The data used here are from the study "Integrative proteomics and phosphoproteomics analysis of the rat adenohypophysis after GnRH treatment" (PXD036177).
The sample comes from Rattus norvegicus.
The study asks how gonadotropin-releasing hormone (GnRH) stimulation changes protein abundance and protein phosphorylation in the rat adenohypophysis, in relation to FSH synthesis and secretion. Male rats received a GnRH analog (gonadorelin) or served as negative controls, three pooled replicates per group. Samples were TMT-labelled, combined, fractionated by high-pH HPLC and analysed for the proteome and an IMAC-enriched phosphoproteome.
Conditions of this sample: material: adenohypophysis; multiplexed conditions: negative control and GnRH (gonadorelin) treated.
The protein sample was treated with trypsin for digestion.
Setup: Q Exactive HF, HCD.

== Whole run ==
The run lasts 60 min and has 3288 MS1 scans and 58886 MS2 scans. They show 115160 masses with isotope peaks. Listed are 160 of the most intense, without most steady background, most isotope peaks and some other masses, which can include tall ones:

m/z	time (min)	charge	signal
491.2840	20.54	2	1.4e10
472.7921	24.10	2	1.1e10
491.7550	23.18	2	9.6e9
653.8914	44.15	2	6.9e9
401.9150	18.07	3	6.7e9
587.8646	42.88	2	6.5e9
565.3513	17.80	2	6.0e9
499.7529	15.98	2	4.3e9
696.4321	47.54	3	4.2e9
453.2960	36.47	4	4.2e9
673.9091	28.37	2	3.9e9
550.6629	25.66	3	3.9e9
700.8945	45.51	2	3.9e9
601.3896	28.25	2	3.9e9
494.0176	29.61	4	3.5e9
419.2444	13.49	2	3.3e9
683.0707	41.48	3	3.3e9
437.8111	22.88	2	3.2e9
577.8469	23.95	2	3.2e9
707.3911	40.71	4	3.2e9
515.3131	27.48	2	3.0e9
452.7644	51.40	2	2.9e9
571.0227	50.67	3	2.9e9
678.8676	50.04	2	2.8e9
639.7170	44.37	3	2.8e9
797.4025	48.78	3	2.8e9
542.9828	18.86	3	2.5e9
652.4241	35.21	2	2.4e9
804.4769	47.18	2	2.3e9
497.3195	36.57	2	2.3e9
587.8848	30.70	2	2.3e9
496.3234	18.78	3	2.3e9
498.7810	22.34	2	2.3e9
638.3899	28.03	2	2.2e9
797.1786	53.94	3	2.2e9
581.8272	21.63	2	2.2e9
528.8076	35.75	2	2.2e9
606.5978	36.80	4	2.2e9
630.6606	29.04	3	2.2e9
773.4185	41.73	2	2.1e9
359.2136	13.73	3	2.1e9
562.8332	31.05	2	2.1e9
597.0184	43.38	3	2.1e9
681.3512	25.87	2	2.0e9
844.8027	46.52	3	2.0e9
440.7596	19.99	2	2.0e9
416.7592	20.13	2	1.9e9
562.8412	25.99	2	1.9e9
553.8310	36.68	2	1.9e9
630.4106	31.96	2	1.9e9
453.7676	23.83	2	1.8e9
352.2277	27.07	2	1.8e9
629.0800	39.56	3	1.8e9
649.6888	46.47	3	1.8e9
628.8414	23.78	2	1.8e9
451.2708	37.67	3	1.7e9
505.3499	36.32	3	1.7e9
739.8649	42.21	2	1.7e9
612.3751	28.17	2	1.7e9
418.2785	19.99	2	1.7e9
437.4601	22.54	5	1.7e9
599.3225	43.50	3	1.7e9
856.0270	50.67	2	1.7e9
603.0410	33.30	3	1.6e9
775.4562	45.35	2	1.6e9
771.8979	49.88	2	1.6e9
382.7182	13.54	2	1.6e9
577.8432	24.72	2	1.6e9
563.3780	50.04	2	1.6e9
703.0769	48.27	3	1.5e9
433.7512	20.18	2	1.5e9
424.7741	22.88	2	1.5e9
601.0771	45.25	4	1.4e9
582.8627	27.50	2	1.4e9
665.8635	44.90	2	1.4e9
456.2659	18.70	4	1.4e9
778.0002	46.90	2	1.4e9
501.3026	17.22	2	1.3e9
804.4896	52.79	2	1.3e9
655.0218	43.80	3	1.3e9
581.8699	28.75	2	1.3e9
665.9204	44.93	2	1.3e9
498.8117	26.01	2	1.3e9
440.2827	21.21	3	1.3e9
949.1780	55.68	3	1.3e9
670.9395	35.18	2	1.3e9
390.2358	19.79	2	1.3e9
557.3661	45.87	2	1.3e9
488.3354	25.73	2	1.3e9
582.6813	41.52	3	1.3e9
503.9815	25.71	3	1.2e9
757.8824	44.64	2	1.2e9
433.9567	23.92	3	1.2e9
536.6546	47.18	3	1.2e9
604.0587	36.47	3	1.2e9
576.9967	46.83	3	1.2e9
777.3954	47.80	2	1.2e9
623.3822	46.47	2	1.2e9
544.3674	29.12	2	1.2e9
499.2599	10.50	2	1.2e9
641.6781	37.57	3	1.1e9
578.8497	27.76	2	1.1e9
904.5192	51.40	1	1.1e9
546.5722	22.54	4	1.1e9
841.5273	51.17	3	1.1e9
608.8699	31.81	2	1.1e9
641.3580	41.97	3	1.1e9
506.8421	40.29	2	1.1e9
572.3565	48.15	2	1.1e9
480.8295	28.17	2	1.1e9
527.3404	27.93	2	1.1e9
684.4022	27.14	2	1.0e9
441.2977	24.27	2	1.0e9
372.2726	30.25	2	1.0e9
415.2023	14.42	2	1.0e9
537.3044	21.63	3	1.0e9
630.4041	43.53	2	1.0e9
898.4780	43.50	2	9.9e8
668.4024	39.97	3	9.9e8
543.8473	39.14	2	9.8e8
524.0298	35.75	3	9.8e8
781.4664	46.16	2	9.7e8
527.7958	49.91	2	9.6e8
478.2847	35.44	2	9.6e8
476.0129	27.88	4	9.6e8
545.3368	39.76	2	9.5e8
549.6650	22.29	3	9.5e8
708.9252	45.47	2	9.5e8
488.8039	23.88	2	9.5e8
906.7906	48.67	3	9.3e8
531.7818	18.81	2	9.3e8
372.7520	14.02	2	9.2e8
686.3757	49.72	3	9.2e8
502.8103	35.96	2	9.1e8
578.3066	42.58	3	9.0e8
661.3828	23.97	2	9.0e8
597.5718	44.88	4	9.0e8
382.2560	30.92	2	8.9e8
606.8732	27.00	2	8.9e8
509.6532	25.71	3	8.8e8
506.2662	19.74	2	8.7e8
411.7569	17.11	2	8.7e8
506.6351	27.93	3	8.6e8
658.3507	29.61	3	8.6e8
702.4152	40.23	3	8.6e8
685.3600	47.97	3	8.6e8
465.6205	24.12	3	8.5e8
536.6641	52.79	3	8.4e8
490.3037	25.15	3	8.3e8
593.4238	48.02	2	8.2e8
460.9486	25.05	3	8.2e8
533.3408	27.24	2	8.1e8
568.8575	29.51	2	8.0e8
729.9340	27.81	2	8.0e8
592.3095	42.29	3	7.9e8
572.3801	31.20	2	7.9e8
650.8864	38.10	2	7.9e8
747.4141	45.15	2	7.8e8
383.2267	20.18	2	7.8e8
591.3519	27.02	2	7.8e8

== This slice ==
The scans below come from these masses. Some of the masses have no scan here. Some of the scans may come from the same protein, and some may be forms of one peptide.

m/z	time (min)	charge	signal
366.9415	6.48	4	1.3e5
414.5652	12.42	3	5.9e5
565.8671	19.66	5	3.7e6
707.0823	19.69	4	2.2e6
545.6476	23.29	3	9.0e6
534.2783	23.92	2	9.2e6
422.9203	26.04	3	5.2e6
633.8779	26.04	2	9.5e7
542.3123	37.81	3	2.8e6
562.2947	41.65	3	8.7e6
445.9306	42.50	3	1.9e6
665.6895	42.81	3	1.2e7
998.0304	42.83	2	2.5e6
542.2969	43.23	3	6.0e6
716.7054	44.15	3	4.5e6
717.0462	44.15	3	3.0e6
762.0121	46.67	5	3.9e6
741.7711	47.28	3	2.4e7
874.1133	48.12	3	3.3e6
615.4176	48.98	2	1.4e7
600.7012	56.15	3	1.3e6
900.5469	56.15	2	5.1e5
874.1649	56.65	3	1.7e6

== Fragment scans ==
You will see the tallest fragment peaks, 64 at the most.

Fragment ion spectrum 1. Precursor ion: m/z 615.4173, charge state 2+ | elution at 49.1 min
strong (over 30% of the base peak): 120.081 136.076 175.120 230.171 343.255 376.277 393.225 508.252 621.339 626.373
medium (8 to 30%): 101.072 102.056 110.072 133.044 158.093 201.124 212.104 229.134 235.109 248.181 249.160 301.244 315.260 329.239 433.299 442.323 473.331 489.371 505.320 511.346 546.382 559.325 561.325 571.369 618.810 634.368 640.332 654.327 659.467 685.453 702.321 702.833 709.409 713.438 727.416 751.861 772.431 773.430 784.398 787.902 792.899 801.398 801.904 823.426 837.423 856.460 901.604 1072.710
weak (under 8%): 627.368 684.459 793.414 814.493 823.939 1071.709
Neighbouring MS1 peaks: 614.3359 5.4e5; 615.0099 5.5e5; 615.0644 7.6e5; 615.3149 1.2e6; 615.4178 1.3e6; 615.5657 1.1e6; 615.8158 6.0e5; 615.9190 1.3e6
Fragment assignments:
ion	m/z
imm. E	102.056
whole tag	230.171
a1	301.244
b1	329.239
y1	376.277
y2	433.299
b2	442.323
y3	546.382
b3	571.369
y4	659.467
Proposed sequence: (tmt)-VLELLGK(tmt)
Conf.: highly likely, 90%
Alternative assignments: none in contention

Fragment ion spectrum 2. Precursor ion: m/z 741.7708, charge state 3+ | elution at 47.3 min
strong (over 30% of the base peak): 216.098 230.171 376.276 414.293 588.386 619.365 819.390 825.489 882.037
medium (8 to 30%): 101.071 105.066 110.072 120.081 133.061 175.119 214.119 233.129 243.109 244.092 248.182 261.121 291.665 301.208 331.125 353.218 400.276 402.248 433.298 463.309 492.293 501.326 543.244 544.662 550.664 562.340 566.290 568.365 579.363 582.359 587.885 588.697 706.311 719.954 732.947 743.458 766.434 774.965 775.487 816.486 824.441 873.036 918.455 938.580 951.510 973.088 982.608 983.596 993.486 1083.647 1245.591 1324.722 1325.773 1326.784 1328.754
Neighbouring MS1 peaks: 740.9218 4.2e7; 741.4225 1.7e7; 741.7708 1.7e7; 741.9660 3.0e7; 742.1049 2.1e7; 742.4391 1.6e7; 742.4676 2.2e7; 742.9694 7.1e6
Fragment assignments:
ion	m/z
imm. Q	101.071
imm. H	110.072
imm. F	120.081
y1	133.061
whole tag	230.171
y2-H2O	243.109
y2-NH3	244.092
y2	261.121
b1	301.208
y3-NH3	331.125
b5++	353.218
b2	414.293
b4	568.365
b7++	588.386
b10++	774.965
b11-H2O++	816.486
b11++	825.489
b12-H2O++	873.036
b12++	882.037
b13++	938.580
b14-H2O++	973.088
Proposed sequence: (tmt)-ALPGHLK(tmt)PFETLLSQN
Conf.: almost certain, 99%
Alternative assignments: none in contention

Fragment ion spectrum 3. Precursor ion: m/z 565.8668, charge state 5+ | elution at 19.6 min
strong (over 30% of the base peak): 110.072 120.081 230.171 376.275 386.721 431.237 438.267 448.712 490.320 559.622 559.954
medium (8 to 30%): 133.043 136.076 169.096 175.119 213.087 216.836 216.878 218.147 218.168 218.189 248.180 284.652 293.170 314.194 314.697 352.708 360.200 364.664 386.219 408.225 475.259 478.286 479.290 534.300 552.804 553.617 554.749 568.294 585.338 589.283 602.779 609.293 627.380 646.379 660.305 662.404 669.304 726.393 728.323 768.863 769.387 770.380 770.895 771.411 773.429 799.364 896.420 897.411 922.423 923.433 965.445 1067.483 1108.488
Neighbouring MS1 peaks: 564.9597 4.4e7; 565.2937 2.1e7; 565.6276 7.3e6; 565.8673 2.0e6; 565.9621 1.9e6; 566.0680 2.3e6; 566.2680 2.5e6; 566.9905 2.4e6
Fragment assignments:
ion	m/z
imm. H	110.072
imm. F	120.081
imm. C(cam)	133.043
int. PA	169.096
y1	175.119
int. PD	213.087
whole tag	230.171
y5++	284.652
b3++	293.170
y3	360.200
y6++	364.664
b5-H2O++	408.225
y4	431.237
b2	438.267
y8++	448.712
y10++	554.749
y5	568.294
b3	585.338
y6	728.323
y7	799.364
y8	896.420
b16++	965.445
y10	1108.488
Proposed sequence: (tmt)-AHFFTQGSAHSDTTPDPAC(cam)HAANR
Conf.: highly likely, 90%
Alternative assignments: none in contention

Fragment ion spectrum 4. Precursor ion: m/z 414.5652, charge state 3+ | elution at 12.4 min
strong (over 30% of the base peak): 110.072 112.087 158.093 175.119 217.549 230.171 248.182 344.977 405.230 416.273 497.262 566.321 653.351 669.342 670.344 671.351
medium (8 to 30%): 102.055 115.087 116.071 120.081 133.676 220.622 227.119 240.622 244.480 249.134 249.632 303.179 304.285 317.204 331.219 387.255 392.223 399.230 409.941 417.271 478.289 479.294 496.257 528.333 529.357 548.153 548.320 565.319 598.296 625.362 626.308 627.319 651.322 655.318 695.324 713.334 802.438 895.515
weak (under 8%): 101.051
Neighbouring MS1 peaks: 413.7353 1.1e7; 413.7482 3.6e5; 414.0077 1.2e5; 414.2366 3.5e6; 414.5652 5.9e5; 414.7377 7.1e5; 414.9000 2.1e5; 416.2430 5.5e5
Fragment assignments:
ion	m/z
imm. E	102.055
imm. H	110.072
imm. R-NH3	112.087
y1-NH3	158.093
y1	175.119
y3++	220.622
whole tag	230.171
y4-NH3++	240.622
y4++	249.134
y2	303.179
b1	317.204
b2	416.273
y4	497.262
b3	529.357
y5	626.308
y6-H2O	695.324
y6	713.334
Proposed sequence: (tmt)-SVLSEGHQR
Conf.: almost certain, 99%
Alternative assignments: none in contention

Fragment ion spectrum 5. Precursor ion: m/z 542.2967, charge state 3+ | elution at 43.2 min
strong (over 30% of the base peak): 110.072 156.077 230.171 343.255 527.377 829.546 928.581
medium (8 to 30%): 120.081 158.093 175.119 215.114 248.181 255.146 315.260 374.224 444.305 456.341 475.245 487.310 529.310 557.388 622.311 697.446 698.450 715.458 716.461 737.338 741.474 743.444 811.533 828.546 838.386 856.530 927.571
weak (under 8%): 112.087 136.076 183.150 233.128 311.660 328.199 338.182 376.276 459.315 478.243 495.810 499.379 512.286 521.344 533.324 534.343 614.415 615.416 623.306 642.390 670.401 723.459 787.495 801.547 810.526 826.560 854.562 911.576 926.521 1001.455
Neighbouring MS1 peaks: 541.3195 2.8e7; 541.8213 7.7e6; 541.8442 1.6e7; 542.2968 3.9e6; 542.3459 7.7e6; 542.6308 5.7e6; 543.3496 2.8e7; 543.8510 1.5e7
Fragment assignments:
ion	m/z
imm. H	110.072
imm. R-NH3	112.087
imm. F	120.081
imm. Y	136.076
y1-NH3	158.093
y1	175.119
whole tag	230.171
y4++	311.660
a1	315.260
y2	338.182
b1	343.255
b2	456.341
y3	475.245
a3	499.379
b3	527.377
y4	622.311
y5	737.338
b5	787.495
y6	838.386
y7	1001.455
Proposed sequence: (tmt)-ILAPYTDFHYR
Conf.: almost certain, 99%
Alternative assignments: none in contention

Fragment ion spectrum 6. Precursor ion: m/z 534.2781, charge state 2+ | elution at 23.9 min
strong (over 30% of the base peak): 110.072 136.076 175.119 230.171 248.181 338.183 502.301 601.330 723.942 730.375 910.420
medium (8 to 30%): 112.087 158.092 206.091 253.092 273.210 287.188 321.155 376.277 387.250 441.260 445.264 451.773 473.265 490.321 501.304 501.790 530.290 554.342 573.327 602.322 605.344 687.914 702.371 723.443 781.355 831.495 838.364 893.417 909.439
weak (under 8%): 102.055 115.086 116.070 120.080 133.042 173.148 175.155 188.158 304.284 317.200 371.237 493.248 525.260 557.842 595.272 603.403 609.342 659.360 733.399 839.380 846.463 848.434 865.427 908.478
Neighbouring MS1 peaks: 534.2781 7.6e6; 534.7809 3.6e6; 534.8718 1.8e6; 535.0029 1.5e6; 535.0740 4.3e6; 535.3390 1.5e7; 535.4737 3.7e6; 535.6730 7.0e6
Fragment assignments:
ion	m/z
imm. E	102.055
imm. R-NH3	112.087
imm. Y	136.076
y1-NH3	158.092
y1	175.119
whole tag	230.171
b1	287.188
y2-NH3	321.155
y2	338.183
b2	473.265
a3	502.301
b3	530.290
y5	595.272
b4	601.330
a5	702.371
b5	730.375
y6	781.355
Proposed sequence: (tmt)-GWGAEYR
Conf.: almost certain, 99%
Alternative assignments: none in contention

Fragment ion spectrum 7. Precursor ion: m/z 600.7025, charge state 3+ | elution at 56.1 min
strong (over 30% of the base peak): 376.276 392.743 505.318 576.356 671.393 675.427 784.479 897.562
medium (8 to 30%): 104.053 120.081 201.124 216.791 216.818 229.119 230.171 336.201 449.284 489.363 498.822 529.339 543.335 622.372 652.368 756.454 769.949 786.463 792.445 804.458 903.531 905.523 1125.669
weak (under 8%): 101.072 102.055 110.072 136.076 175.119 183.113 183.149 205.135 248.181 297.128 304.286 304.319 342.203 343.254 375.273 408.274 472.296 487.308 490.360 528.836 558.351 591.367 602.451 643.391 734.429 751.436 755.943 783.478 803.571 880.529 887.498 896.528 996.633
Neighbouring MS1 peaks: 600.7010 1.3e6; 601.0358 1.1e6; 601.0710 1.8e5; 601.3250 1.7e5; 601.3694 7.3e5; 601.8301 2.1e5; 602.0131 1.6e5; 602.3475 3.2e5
Fragment assignments:
ion	m/z
imm. Q	101.072
imm. E	102.055
int. VE-CO	201.124
int. VE	229.119
whole tag	230.171
int. LVE	342.203
y1	376.276
b2	472.296
y2-H2O	487.308
y2	505.318
b3	543.335
y3-H2O	558.351
y3	576.356
b4	671.393
y4	675.427
b5	784.479
y5-H2O	786.463
b6-NH3	880.529
b6	897.562
y6	903.531
b7	996.633
b8	1125.669
Proposed sequence: (tmt)-ELAQLLVEVAEK(tmt)
Conf.: almost certain, 98%
Alternative assignments: none in contention

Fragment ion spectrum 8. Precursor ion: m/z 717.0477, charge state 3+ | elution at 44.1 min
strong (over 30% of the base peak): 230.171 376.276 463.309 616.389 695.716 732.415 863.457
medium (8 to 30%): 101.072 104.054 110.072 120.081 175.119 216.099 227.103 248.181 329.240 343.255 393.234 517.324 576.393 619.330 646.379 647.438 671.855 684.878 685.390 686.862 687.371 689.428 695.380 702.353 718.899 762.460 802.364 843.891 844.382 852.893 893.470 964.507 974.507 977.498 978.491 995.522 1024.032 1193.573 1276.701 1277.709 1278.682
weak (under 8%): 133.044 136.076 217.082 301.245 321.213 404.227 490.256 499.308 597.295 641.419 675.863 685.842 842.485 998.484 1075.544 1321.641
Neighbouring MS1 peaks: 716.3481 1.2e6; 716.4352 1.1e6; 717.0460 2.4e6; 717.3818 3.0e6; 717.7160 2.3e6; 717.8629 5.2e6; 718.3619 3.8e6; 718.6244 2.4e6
Fragment assignments:
ion	m/z
imm. Q	101.072
imm. C(cam)	133.044
y1	175.119
whole tag	230.171
b3-H2O	499.308
b3	517.324
b4	616.389
b6	842.485
y8	974.507
Proposed sequence: (tmt)-SVTVPEAC(cam)TSEQGWVLR with an M+1 precursor
Conf.: more likely than not, 65%
Alternative assignments: none in contention

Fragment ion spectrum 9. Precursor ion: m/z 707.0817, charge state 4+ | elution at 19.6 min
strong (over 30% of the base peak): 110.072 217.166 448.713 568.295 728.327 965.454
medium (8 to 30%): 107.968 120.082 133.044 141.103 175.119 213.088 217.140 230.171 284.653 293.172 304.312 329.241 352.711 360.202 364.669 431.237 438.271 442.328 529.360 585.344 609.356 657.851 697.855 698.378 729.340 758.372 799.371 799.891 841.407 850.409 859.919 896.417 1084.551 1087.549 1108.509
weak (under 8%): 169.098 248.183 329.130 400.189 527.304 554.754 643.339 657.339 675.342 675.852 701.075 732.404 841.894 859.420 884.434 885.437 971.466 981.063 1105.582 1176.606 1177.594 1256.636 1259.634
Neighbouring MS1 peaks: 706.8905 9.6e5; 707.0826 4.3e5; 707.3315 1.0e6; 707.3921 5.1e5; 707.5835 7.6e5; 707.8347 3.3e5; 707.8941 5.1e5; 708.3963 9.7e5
The same neutral mass as scan 3, at another charge and at about the same time. The peaks in common include scan 3's y5++, y6, y6++, y7, y8, y8++, y10 and y10++.
Fragment assignments:
ion	m/z
imm. H	110.072
imm. F	120.082
imm. C(cam)	133.044
int. PA-CO	141.103
int. PA	169.098
y1	175.119
int. PD	213.088
whole tag	230.171
y5++	284.653
b3++	293.172
int. PAC(cam)	329.130
y3	360.202
y6++	364.669
y7++	400.189
y4	431.237
b2	438.271
y8++	448.713
y10++	554.754
y5	568.295
b3	585.344
b10++	657.339
y6	728.327
b4	732.404
b12++	758.372
y7	799.371
b13-H2O++	799.891
b14-H2O++	850.409
b14++	859.420
b14++ isotope	859.919
y8	896.417
b16++	965.454
b8-H2O	1087.549
b8	1105.582
y10	1108.509
b9	1176.606
Proposed sequence: (tmt)-AHFFTQGSAHSDTTPDPAC(cam)HAANR
Conf.: almost certain, 99%
Alternative assignments: none in contention

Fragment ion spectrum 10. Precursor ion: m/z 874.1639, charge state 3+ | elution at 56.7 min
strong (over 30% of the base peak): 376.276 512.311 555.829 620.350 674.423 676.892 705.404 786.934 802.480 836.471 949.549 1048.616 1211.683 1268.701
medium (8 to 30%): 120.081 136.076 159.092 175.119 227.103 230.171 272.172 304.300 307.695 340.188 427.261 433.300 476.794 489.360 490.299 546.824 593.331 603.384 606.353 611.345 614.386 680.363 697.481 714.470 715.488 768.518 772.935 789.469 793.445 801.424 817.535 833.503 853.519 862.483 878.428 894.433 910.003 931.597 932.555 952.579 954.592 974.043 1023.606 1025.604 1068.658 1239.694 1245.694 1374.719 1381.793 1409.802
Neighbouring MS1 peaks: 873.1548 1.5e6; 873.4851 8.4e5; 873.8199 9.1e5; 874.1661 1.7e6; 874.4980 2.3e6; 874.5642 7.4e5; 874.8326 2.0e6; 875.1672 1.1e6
Fragment assignments:
ion	m/z
imm. F	120.081
imm. Y	136.076
y1	175.119
whole tag	230.171
b3++	307.695
b6++	427.261
b7++	476.794
y4	490.299
b8++	512.311
b9-H2O++	546.824
b9++	555.829
y5	603.384
b10-H2O++	611.345
b3	614.386
b10++	620.350
y6	674.423
b11++	676.892
b12++	705.404
b13++	786.934
y7	802.480
b14++	836.471
b6	853.519
b15++	910.003
y8	949.549
b7	952.579
b16++	974.043
y9	1048.616
y10	1211.683
b10	1239.694
y11	1268.701
y12	1381.793
b12	1409.802
Proposed sequence: (tmt)-LRDPAAVASELGYVFQAITLTR
Conf.: almost certain, 99%
Alternative assignments: none in contention

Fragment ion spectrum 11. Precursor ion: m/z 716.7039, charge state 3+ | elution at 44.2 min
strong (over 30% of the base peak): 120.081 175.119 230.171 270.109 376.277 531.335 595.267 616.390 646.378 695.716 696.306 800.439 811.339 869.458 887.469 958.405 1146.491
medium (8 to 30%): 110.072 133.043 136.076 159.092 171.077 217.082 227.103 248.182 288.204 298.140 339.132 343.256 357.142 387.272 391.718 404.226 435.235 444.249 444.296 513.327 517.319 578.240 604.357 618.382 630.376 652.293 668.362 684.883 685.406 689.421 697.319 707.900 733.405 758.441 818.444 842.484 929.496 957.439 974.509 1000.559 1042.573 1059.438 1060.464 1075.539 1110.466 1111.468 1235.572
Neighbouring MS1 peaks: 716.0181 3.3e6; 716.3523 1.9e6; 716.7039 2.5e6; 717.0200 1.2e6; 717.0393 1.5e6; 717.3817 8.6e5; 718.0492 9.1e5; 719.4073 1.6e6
Fragment assignments:
ion	m/z
imm. C(cam)	133.043
imm. W	159.092
y1	175.119
whole tag	230.171
y2	288.204
int. PEA	298.140
y3	387.272
y7-H2O++	435.235
y7++	444.249
b3	517.319
b4	616.390
y5	630.376
y6	758.441
b6	842.484
y7-H2O	869.458
y7	887.469
y8	974.509
y9	1075.539
y10	1235.572
Proposed sequence: (tmt)-SVTVPEAC(cam)TSEQGWVLR
Conf.: almost certain, 99%
Alternative assignments: none in contention

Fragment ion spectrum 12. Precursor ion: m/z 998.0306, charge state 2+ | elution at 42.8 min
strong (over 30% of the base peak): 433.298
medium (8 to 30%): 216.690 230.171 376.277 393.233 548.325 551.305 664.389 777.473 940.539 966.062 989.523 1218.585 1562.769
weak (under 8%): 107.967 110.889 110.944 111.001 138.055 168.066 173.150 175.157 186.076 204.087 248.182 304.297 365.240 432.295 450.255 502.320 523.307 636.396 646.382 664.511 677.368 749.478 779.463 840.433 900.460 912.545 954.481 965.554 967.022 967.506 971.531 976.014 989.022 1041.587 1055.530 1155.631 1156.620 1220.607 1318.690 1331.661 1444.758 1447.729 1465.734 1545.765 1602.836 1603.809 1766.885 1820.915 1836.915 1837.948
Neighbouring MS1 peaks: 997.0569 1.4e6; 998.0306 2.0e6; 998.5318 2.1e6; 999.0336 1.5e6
Fragment assignments:
ion	m/z
whole tag	230.171
a1	365.240
y1	376.277
b1	393.233
y2	433.298
b2	450.255
a3	523.307
y3	548.325
b3	551.305
a4	636.396
b4-H2O	646.382
b4	664.389
y4	677.368
a5	749.478
b5	777.473
y5	840.433
a6	912.545
b6	940.539
y6	954.481
precursor-H2O++	989.022
precursor-NH3++	989.523
b7	1041.587
y7	1055.530
b8	1155.631
y8	1218.585
b9	1318.690
y9	1331.661
y10	1444.758
b10	1447.729
b11	1562.769
y12	1602.836
Proposed sequence: (tmt)-YGTLIYTNYEN(deam)GK(tmt)
Conf.: almost certain, 99%
Alternative assignments: none in contention

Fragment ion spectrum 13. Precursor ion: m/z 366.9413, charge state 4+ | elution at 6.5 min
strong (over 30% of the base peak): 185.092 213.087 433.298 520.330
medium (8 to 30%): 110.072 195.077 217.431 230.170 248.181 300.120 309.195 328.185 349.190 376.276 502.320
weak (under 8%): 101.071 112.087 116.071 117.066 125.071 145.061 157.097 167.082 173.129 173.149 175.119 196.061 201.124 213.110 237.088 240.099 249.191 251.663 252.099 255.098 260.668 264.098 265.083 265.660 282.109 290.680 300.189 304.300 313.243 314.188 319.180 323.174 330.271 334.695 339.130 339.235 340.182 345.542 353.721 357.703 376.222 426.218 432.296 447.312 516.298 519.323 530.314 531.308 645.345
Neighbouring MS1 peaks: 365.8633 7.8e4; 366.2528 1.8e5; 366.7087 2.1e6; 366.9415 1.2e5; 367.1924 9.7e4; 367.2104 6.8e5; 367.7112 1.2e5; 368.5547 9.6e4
Fragment assignments: no ion series assigned
Proposed sequence: no peptide assigned

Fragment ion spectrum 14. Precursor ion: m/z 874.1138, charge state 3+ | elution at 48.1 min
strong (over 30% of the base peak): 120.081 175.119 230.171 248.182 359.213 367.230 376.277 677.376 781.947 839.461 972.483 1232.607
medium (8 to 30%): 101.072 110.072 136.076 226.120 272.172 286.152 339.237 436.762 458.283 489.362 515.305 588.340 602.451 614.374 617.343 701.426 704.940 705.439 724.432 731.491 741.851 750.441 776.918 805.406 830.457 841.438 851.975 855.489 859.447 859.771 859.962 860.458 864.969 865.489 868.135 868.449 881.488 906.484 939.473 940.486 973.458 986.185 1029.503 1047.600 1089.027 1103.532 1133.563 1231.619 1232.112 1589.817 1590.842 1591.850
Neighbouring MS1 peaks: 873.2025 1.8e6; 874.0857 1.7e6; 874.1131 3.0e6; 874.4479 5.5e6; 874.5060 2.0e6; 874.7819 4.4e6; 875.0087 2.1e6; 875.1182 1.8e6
Fragment assignments:
ion	m/z
imm. Q	101.072
imm. F	120.081
imm. Y	136.076
y1	175.119
whole tag	230.171
y2-NH3	286.152
b6++	436.762
b4	617.343
y5	677.376
b11++	776.918
b12++	841.438
b6-NH3	855.489
y7	939.473
b14++	972.483
b15++	1029.503
Proposed sequence: (tmt)-TNTAVRPYC(cam)FIEFDNFIQR
Conf.: highly likely, 90%
Alternative assignments: none in contention

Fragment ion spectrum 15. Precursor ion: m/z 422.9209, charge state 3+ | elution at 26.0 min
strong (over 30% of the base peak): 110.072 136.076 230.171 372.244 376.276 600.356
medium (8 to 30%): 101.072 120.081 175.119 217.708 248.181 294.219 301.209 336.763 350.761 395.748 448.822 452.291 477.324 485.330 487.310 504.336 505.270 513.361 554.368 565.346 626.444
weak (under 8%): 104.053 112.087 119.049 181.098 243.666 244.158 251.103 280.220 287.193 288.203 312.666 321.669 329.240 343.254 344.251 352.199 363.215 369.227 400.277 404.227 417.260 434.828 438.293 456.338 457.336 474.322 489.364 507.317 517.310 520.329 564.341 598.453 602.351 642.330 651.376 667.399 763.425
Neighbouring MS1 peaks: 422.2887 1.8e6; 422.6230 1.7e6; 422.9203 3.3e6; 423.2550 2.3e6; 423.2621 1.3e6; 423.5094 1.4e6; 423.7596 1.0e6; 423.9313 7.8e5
Fragment assignments:
ion	m/z
imm. Q	101.072
imm. Y	136.076
whole tag	230.171
y2-NH3++	244.158
b1	301.209
a2	344.251
b2	372.244
y1	376.276
a3	457.336
b3	485.330
y2-NH3	487.310
y2	504.336
b4	600.356
y3	667.399
b5	763.425
Proposed sequence: (tmt)-AAIDYQK(tmt)
Conf.: almost certain, 99%
Alternative assignments: none in contention

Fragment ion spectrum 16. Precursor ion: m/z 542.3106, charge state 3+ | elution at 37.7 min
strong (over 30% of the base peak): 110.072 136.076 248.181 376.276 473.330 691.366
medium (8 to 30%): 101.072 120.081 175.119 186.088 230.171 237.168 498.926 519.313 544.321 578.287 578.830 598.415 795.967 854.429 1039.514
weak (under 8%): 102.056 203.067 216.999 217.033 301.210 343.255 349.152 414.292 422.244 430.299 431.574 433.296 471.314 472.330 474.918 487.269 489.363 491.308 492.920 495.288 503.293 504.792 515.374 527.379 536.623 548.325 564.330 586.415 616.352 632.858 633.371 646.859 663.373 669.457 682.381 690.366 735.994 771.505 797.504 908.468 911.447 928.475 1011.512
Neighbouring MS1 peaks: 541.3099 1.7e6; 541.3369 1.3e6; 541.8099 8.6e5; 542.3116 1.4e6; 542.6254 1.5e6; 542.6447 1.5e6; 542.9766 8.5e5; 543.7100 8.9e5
Fragment assignments:
ion	m/z
imm. Q	101.072
imm. Y	136.076
int. GQ	186.088
whole tag	230.171
y2++	237.168
int. YGQ	349.152
y1	376.276
y2	473.330
b3	578.287
y3	586.415
a4	663.373
b4	691.366
b5	854.429
b6	911.447
a7	1011.512
b7	1039.514
Proposed sequence: (tmt)-STC(cam)LYGQLPK(tmt)
Conf.: almost certain, 99%
Alternative assignments: none in contention

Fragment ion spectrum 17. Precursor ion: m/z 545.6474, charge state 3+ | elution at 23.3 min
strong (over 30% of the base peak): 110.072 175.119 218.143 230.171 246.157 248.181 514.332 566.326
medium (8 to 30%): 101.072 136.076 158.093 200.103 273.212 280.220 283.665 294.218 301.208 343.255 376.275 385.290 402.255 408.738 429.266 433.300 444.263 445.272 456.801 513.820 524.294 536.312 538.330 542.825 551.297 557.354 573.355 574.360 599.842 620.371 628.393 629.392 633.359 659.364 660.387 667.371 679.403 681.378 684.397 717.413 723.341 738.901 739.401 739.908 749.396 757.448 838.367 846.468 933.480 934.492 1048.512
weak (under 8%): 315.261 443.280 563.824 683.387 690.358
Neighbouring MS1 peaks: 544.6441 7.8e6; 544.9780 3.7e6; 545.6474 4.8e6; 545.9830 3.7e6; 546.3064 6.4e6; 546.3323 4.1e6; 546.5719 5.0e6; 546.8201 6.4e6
Fragment assignments:
ion	m/z
imm. Y	136.076
y1-NH3	158.093
y1	175.119
whole tag	230.171
b1++	294.218
b4++	456.801
b6++	542.825
y4	551.297
b7++	599.842
b8++	681.378
y6	723.341
y7	838.367
y9	1048.512
Proposed sequence: (tmt)-K(tmt)PIDGDNYVR
Conf.: almost certain, 99%
Alternative assignments: none in contention

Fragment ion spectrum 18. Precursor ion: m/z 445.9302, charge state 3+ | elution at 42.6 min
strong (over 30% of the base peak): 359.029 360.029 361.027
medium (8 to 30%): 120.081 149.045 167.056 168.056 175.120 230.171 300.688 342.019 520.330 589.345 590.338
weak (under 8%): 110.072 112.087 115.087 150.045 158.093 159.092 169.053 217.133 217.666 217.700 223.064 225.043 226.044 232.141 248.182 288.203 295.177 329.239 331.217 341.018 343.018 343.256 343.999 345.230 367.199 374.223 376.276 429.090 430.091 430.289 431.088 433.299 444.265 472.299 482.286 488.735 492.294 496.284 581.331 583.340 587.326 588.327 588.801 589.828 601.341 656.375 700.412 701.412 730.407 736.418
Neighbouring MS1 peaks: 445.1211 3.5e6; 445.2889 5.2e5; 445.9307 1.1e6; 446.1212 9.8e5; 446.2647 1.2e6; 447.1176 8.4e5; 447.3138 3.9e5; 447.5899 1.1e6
Fragment assignments:
ion	m/z
imm. R-NH3	112.087
imm. F	120.081
y1-NH3	158.093
y1	175.120
whole tag	230.171
y2	232.141
y5++	295.177
b3++	300.688
b1	329.239
y3	345.230
b4++	374.223
b2	444.265
y4	492.294
b6++	496.284
b8++	581.331
b3-NH3	583.340
y5	589.345
b4-NH3	730.407
y6	736.418
Proposed sequence: (tmt)-VDRFPFLGR
Conf.: almost certain, 99%
Alternative assignments: none in contention

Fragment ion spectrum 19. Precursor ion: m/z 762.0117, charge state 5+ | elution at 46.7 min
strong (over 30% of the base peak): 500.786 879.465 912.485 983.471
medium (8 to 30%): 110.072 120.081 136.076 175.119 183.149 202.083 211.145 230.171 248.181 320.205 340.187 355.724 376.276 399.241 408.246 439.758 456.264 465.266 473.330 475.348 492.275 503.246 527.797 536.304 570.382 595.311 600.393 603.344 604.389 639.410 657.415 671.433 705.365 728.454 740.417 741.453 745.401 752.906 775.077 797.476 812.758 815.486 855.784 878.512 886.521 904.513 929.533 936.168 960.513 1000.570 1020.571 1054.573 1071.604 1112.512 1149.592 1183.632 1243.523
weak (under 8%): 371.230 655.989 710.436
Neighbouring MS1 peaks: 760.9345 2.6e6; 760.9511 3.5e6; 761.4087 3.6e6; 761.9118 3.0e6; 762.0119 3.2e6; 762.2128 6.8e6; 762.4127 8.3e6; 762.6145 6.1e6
Fragment assignments:
ion	m/z
imm. H	110.072
int. SN	202.083
whole tag	230.171
y4++	371.230
y1	376.276
y5++	439.758
y2	475.348
b3	570.382
int. ELK(tmt)	600.393
y8++	603.344
y3	604.389
b4-H2O	639.410
y14+++	655.989
b4	657.415
int. AELK(tmt)	671.433
b5-H2O	710.436
b5	728.454
y4	741.453
y15+++	775.077
b6-H2O	797.476
y16+++	812.758
b6	815.486
y17+++	855.784
y5	878.512
y18+++	879.465
y19+++	912.485
b7	929.533
y20+++	936.168
y14++	983.471
b8	1000.570
b9-NH3	1054.573
b9	1071.604
Proposed sequence: (tmt)-LNLSASNAAVAELK(tmt)PDC(cam)C(cam)IDDVIHHEVK(tmt)
Conf.: almost certain, 99%
Alternative assignments: none in contention

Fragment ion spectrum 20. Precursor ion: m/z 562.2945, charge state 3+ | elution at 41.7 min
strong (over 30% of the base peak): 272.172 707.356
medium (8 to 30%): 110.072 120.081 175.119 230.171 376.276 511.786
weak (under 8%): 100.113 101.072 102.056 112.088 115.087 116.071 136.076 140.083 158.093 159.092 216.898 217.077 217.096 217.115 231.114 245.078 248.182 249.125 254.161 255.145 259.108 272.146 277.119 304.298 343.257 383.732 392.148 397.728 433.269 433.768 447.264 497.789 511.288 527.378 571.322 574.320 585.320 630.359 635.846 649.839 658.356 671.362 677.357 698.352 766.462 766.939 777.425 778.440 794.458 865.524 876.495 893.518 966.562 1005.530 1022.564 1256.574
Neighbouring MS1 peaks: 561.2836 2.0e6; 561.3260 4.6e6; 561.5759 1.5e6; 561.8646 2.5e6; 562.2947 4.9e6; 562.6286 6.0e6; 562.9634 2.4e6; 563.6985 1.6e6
Fragment assignments:
ion	m/z
imm. E	102.056
imm. R-NH3	112.088
imm. F	120.081
y1-NH3	158.093
y1	175.119
whole tag	230.171
int. ED	245.078
int. EF-CO	249.125
y2-H2O	254.161
y2-NH3	255.145
int. EF-H2O	259.108
y2	272.172
int. EF	277.119
int. FED	392.148
b5++	397.728
b6++	447.264
b7++	511.786
b8++	585.320
b4-NH3	630.359
b9++	649.839
b10-H2O++	698.352
b10++	707.356
a5	766.462
b5-NH3	777.425
b5	794.458
a6	865.524
b6-NH3	876.495
b6	893.518
b7-NH3	1005.530
b7	1022.564
Proposed sequence: (tmt)-RGFGFVEFEDPR
Conf.: almost certain, 99%
Alternative assignments: none in contention

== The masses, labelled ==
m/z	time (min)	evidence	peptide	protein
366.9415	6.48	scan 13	not assigned	-
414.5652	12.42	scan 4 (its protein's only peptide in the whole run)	(tmt)-SVLSEGHQR	Ciao1 (rests on one peptide)
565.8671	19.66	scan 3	(tmt)-AHFFTQGSAHSDTTPDPAC(cam)HAANR	Arsa
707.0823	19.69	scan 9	(tmt)-AHFFTQGSAHSDTTPDPAC(cam)HAANR	Arsa
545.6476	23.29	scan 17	(tmt)-K(tmt)PIDGDNYVR	Rictor
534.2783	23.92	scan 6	(tmt)-GWGAEYR	Smad3 (or a close relative)
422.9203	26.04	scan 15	(tmt)-AAIDYQK(tmt)	Mat2a
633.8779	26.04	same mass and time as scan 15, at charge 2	(tmt)-AAIDYQK(tmt)	Mat2a
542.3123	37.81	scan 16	(tmt)-STC(cam)LYGQLPK(tmt)	Gstp1
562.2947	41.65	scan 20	(tmt)-RGFGFVEFEDPR	Srsf5
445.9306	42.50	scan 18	(tmt)-VDRFPFLGR	Pold1
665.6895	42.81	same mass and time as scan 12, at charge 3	(tmt)-YGTLIYTNYEN(deam)GK(tmt)	Gstp1
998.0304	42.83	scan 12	(tmt)-YGTLIYTNYEN(deam)GK(tmt)	Gstp1
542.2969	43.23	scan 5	(tmt)-ILAPYTDFHYR	Rictor
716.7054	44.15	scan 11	(tmt)-SVTVPEAC(cam)TSEQGWVLR	Apon
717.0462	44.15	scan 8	(tmt)-SVTVPEAC(cam)TSEQGWVLR with an M+1 precursor (uncertain)	Apon, if the peptide is right
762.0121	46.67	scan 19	(tmt)-LNLSASNAAVAELK(tmt)PDC(cam)C(cam)IDDVIHHEVK(tmt)	Trappc13
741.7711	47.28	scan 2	(tmt)-ALPGHLK(tmt)PFETLLSQN	Gstp1
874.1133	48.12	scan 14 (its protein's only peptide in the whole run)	(tmt)-TNTAVRPYC(cam)FIEFDNFIQR	Sec22a (rests on one peptide)
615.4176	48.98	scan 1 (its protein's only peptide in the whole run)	(tmt)-VLELLGK(tmt)	Fars2 (rests on one peptide)
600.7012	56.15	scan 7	(tmt)-ELAQLLVEVAEK(tmt)	Apon
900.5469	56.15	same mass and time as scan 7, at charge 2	(tmt)-ELAQLLVEVAEK(tmt)	Apon
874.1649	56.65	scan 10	(tmt)-LRDPAAVASELGYVFQAITLTR	Urod

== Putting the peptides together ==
- Scans 2, 12 and 16: 3 peptides of Glutathione S-transferase P (Gstp1, P04906). These scans cover residues 46-55, 104-116 and 122-137 of its 210 residues.
- Scans 5 and 17: 2 peptides of RPTOR independent companion of MTOR, complex 2 (Rictor, A0A8I5ZNG4). These scans cover residues 253-263 and 856-865 of its 1733 residues.
- Scans 7 and 11: 2 peptides of Apolipoprotein N (Apon, A6KSB3). These scans cover residues 147-175 of its 255 residues. Scan 8 may belong here too.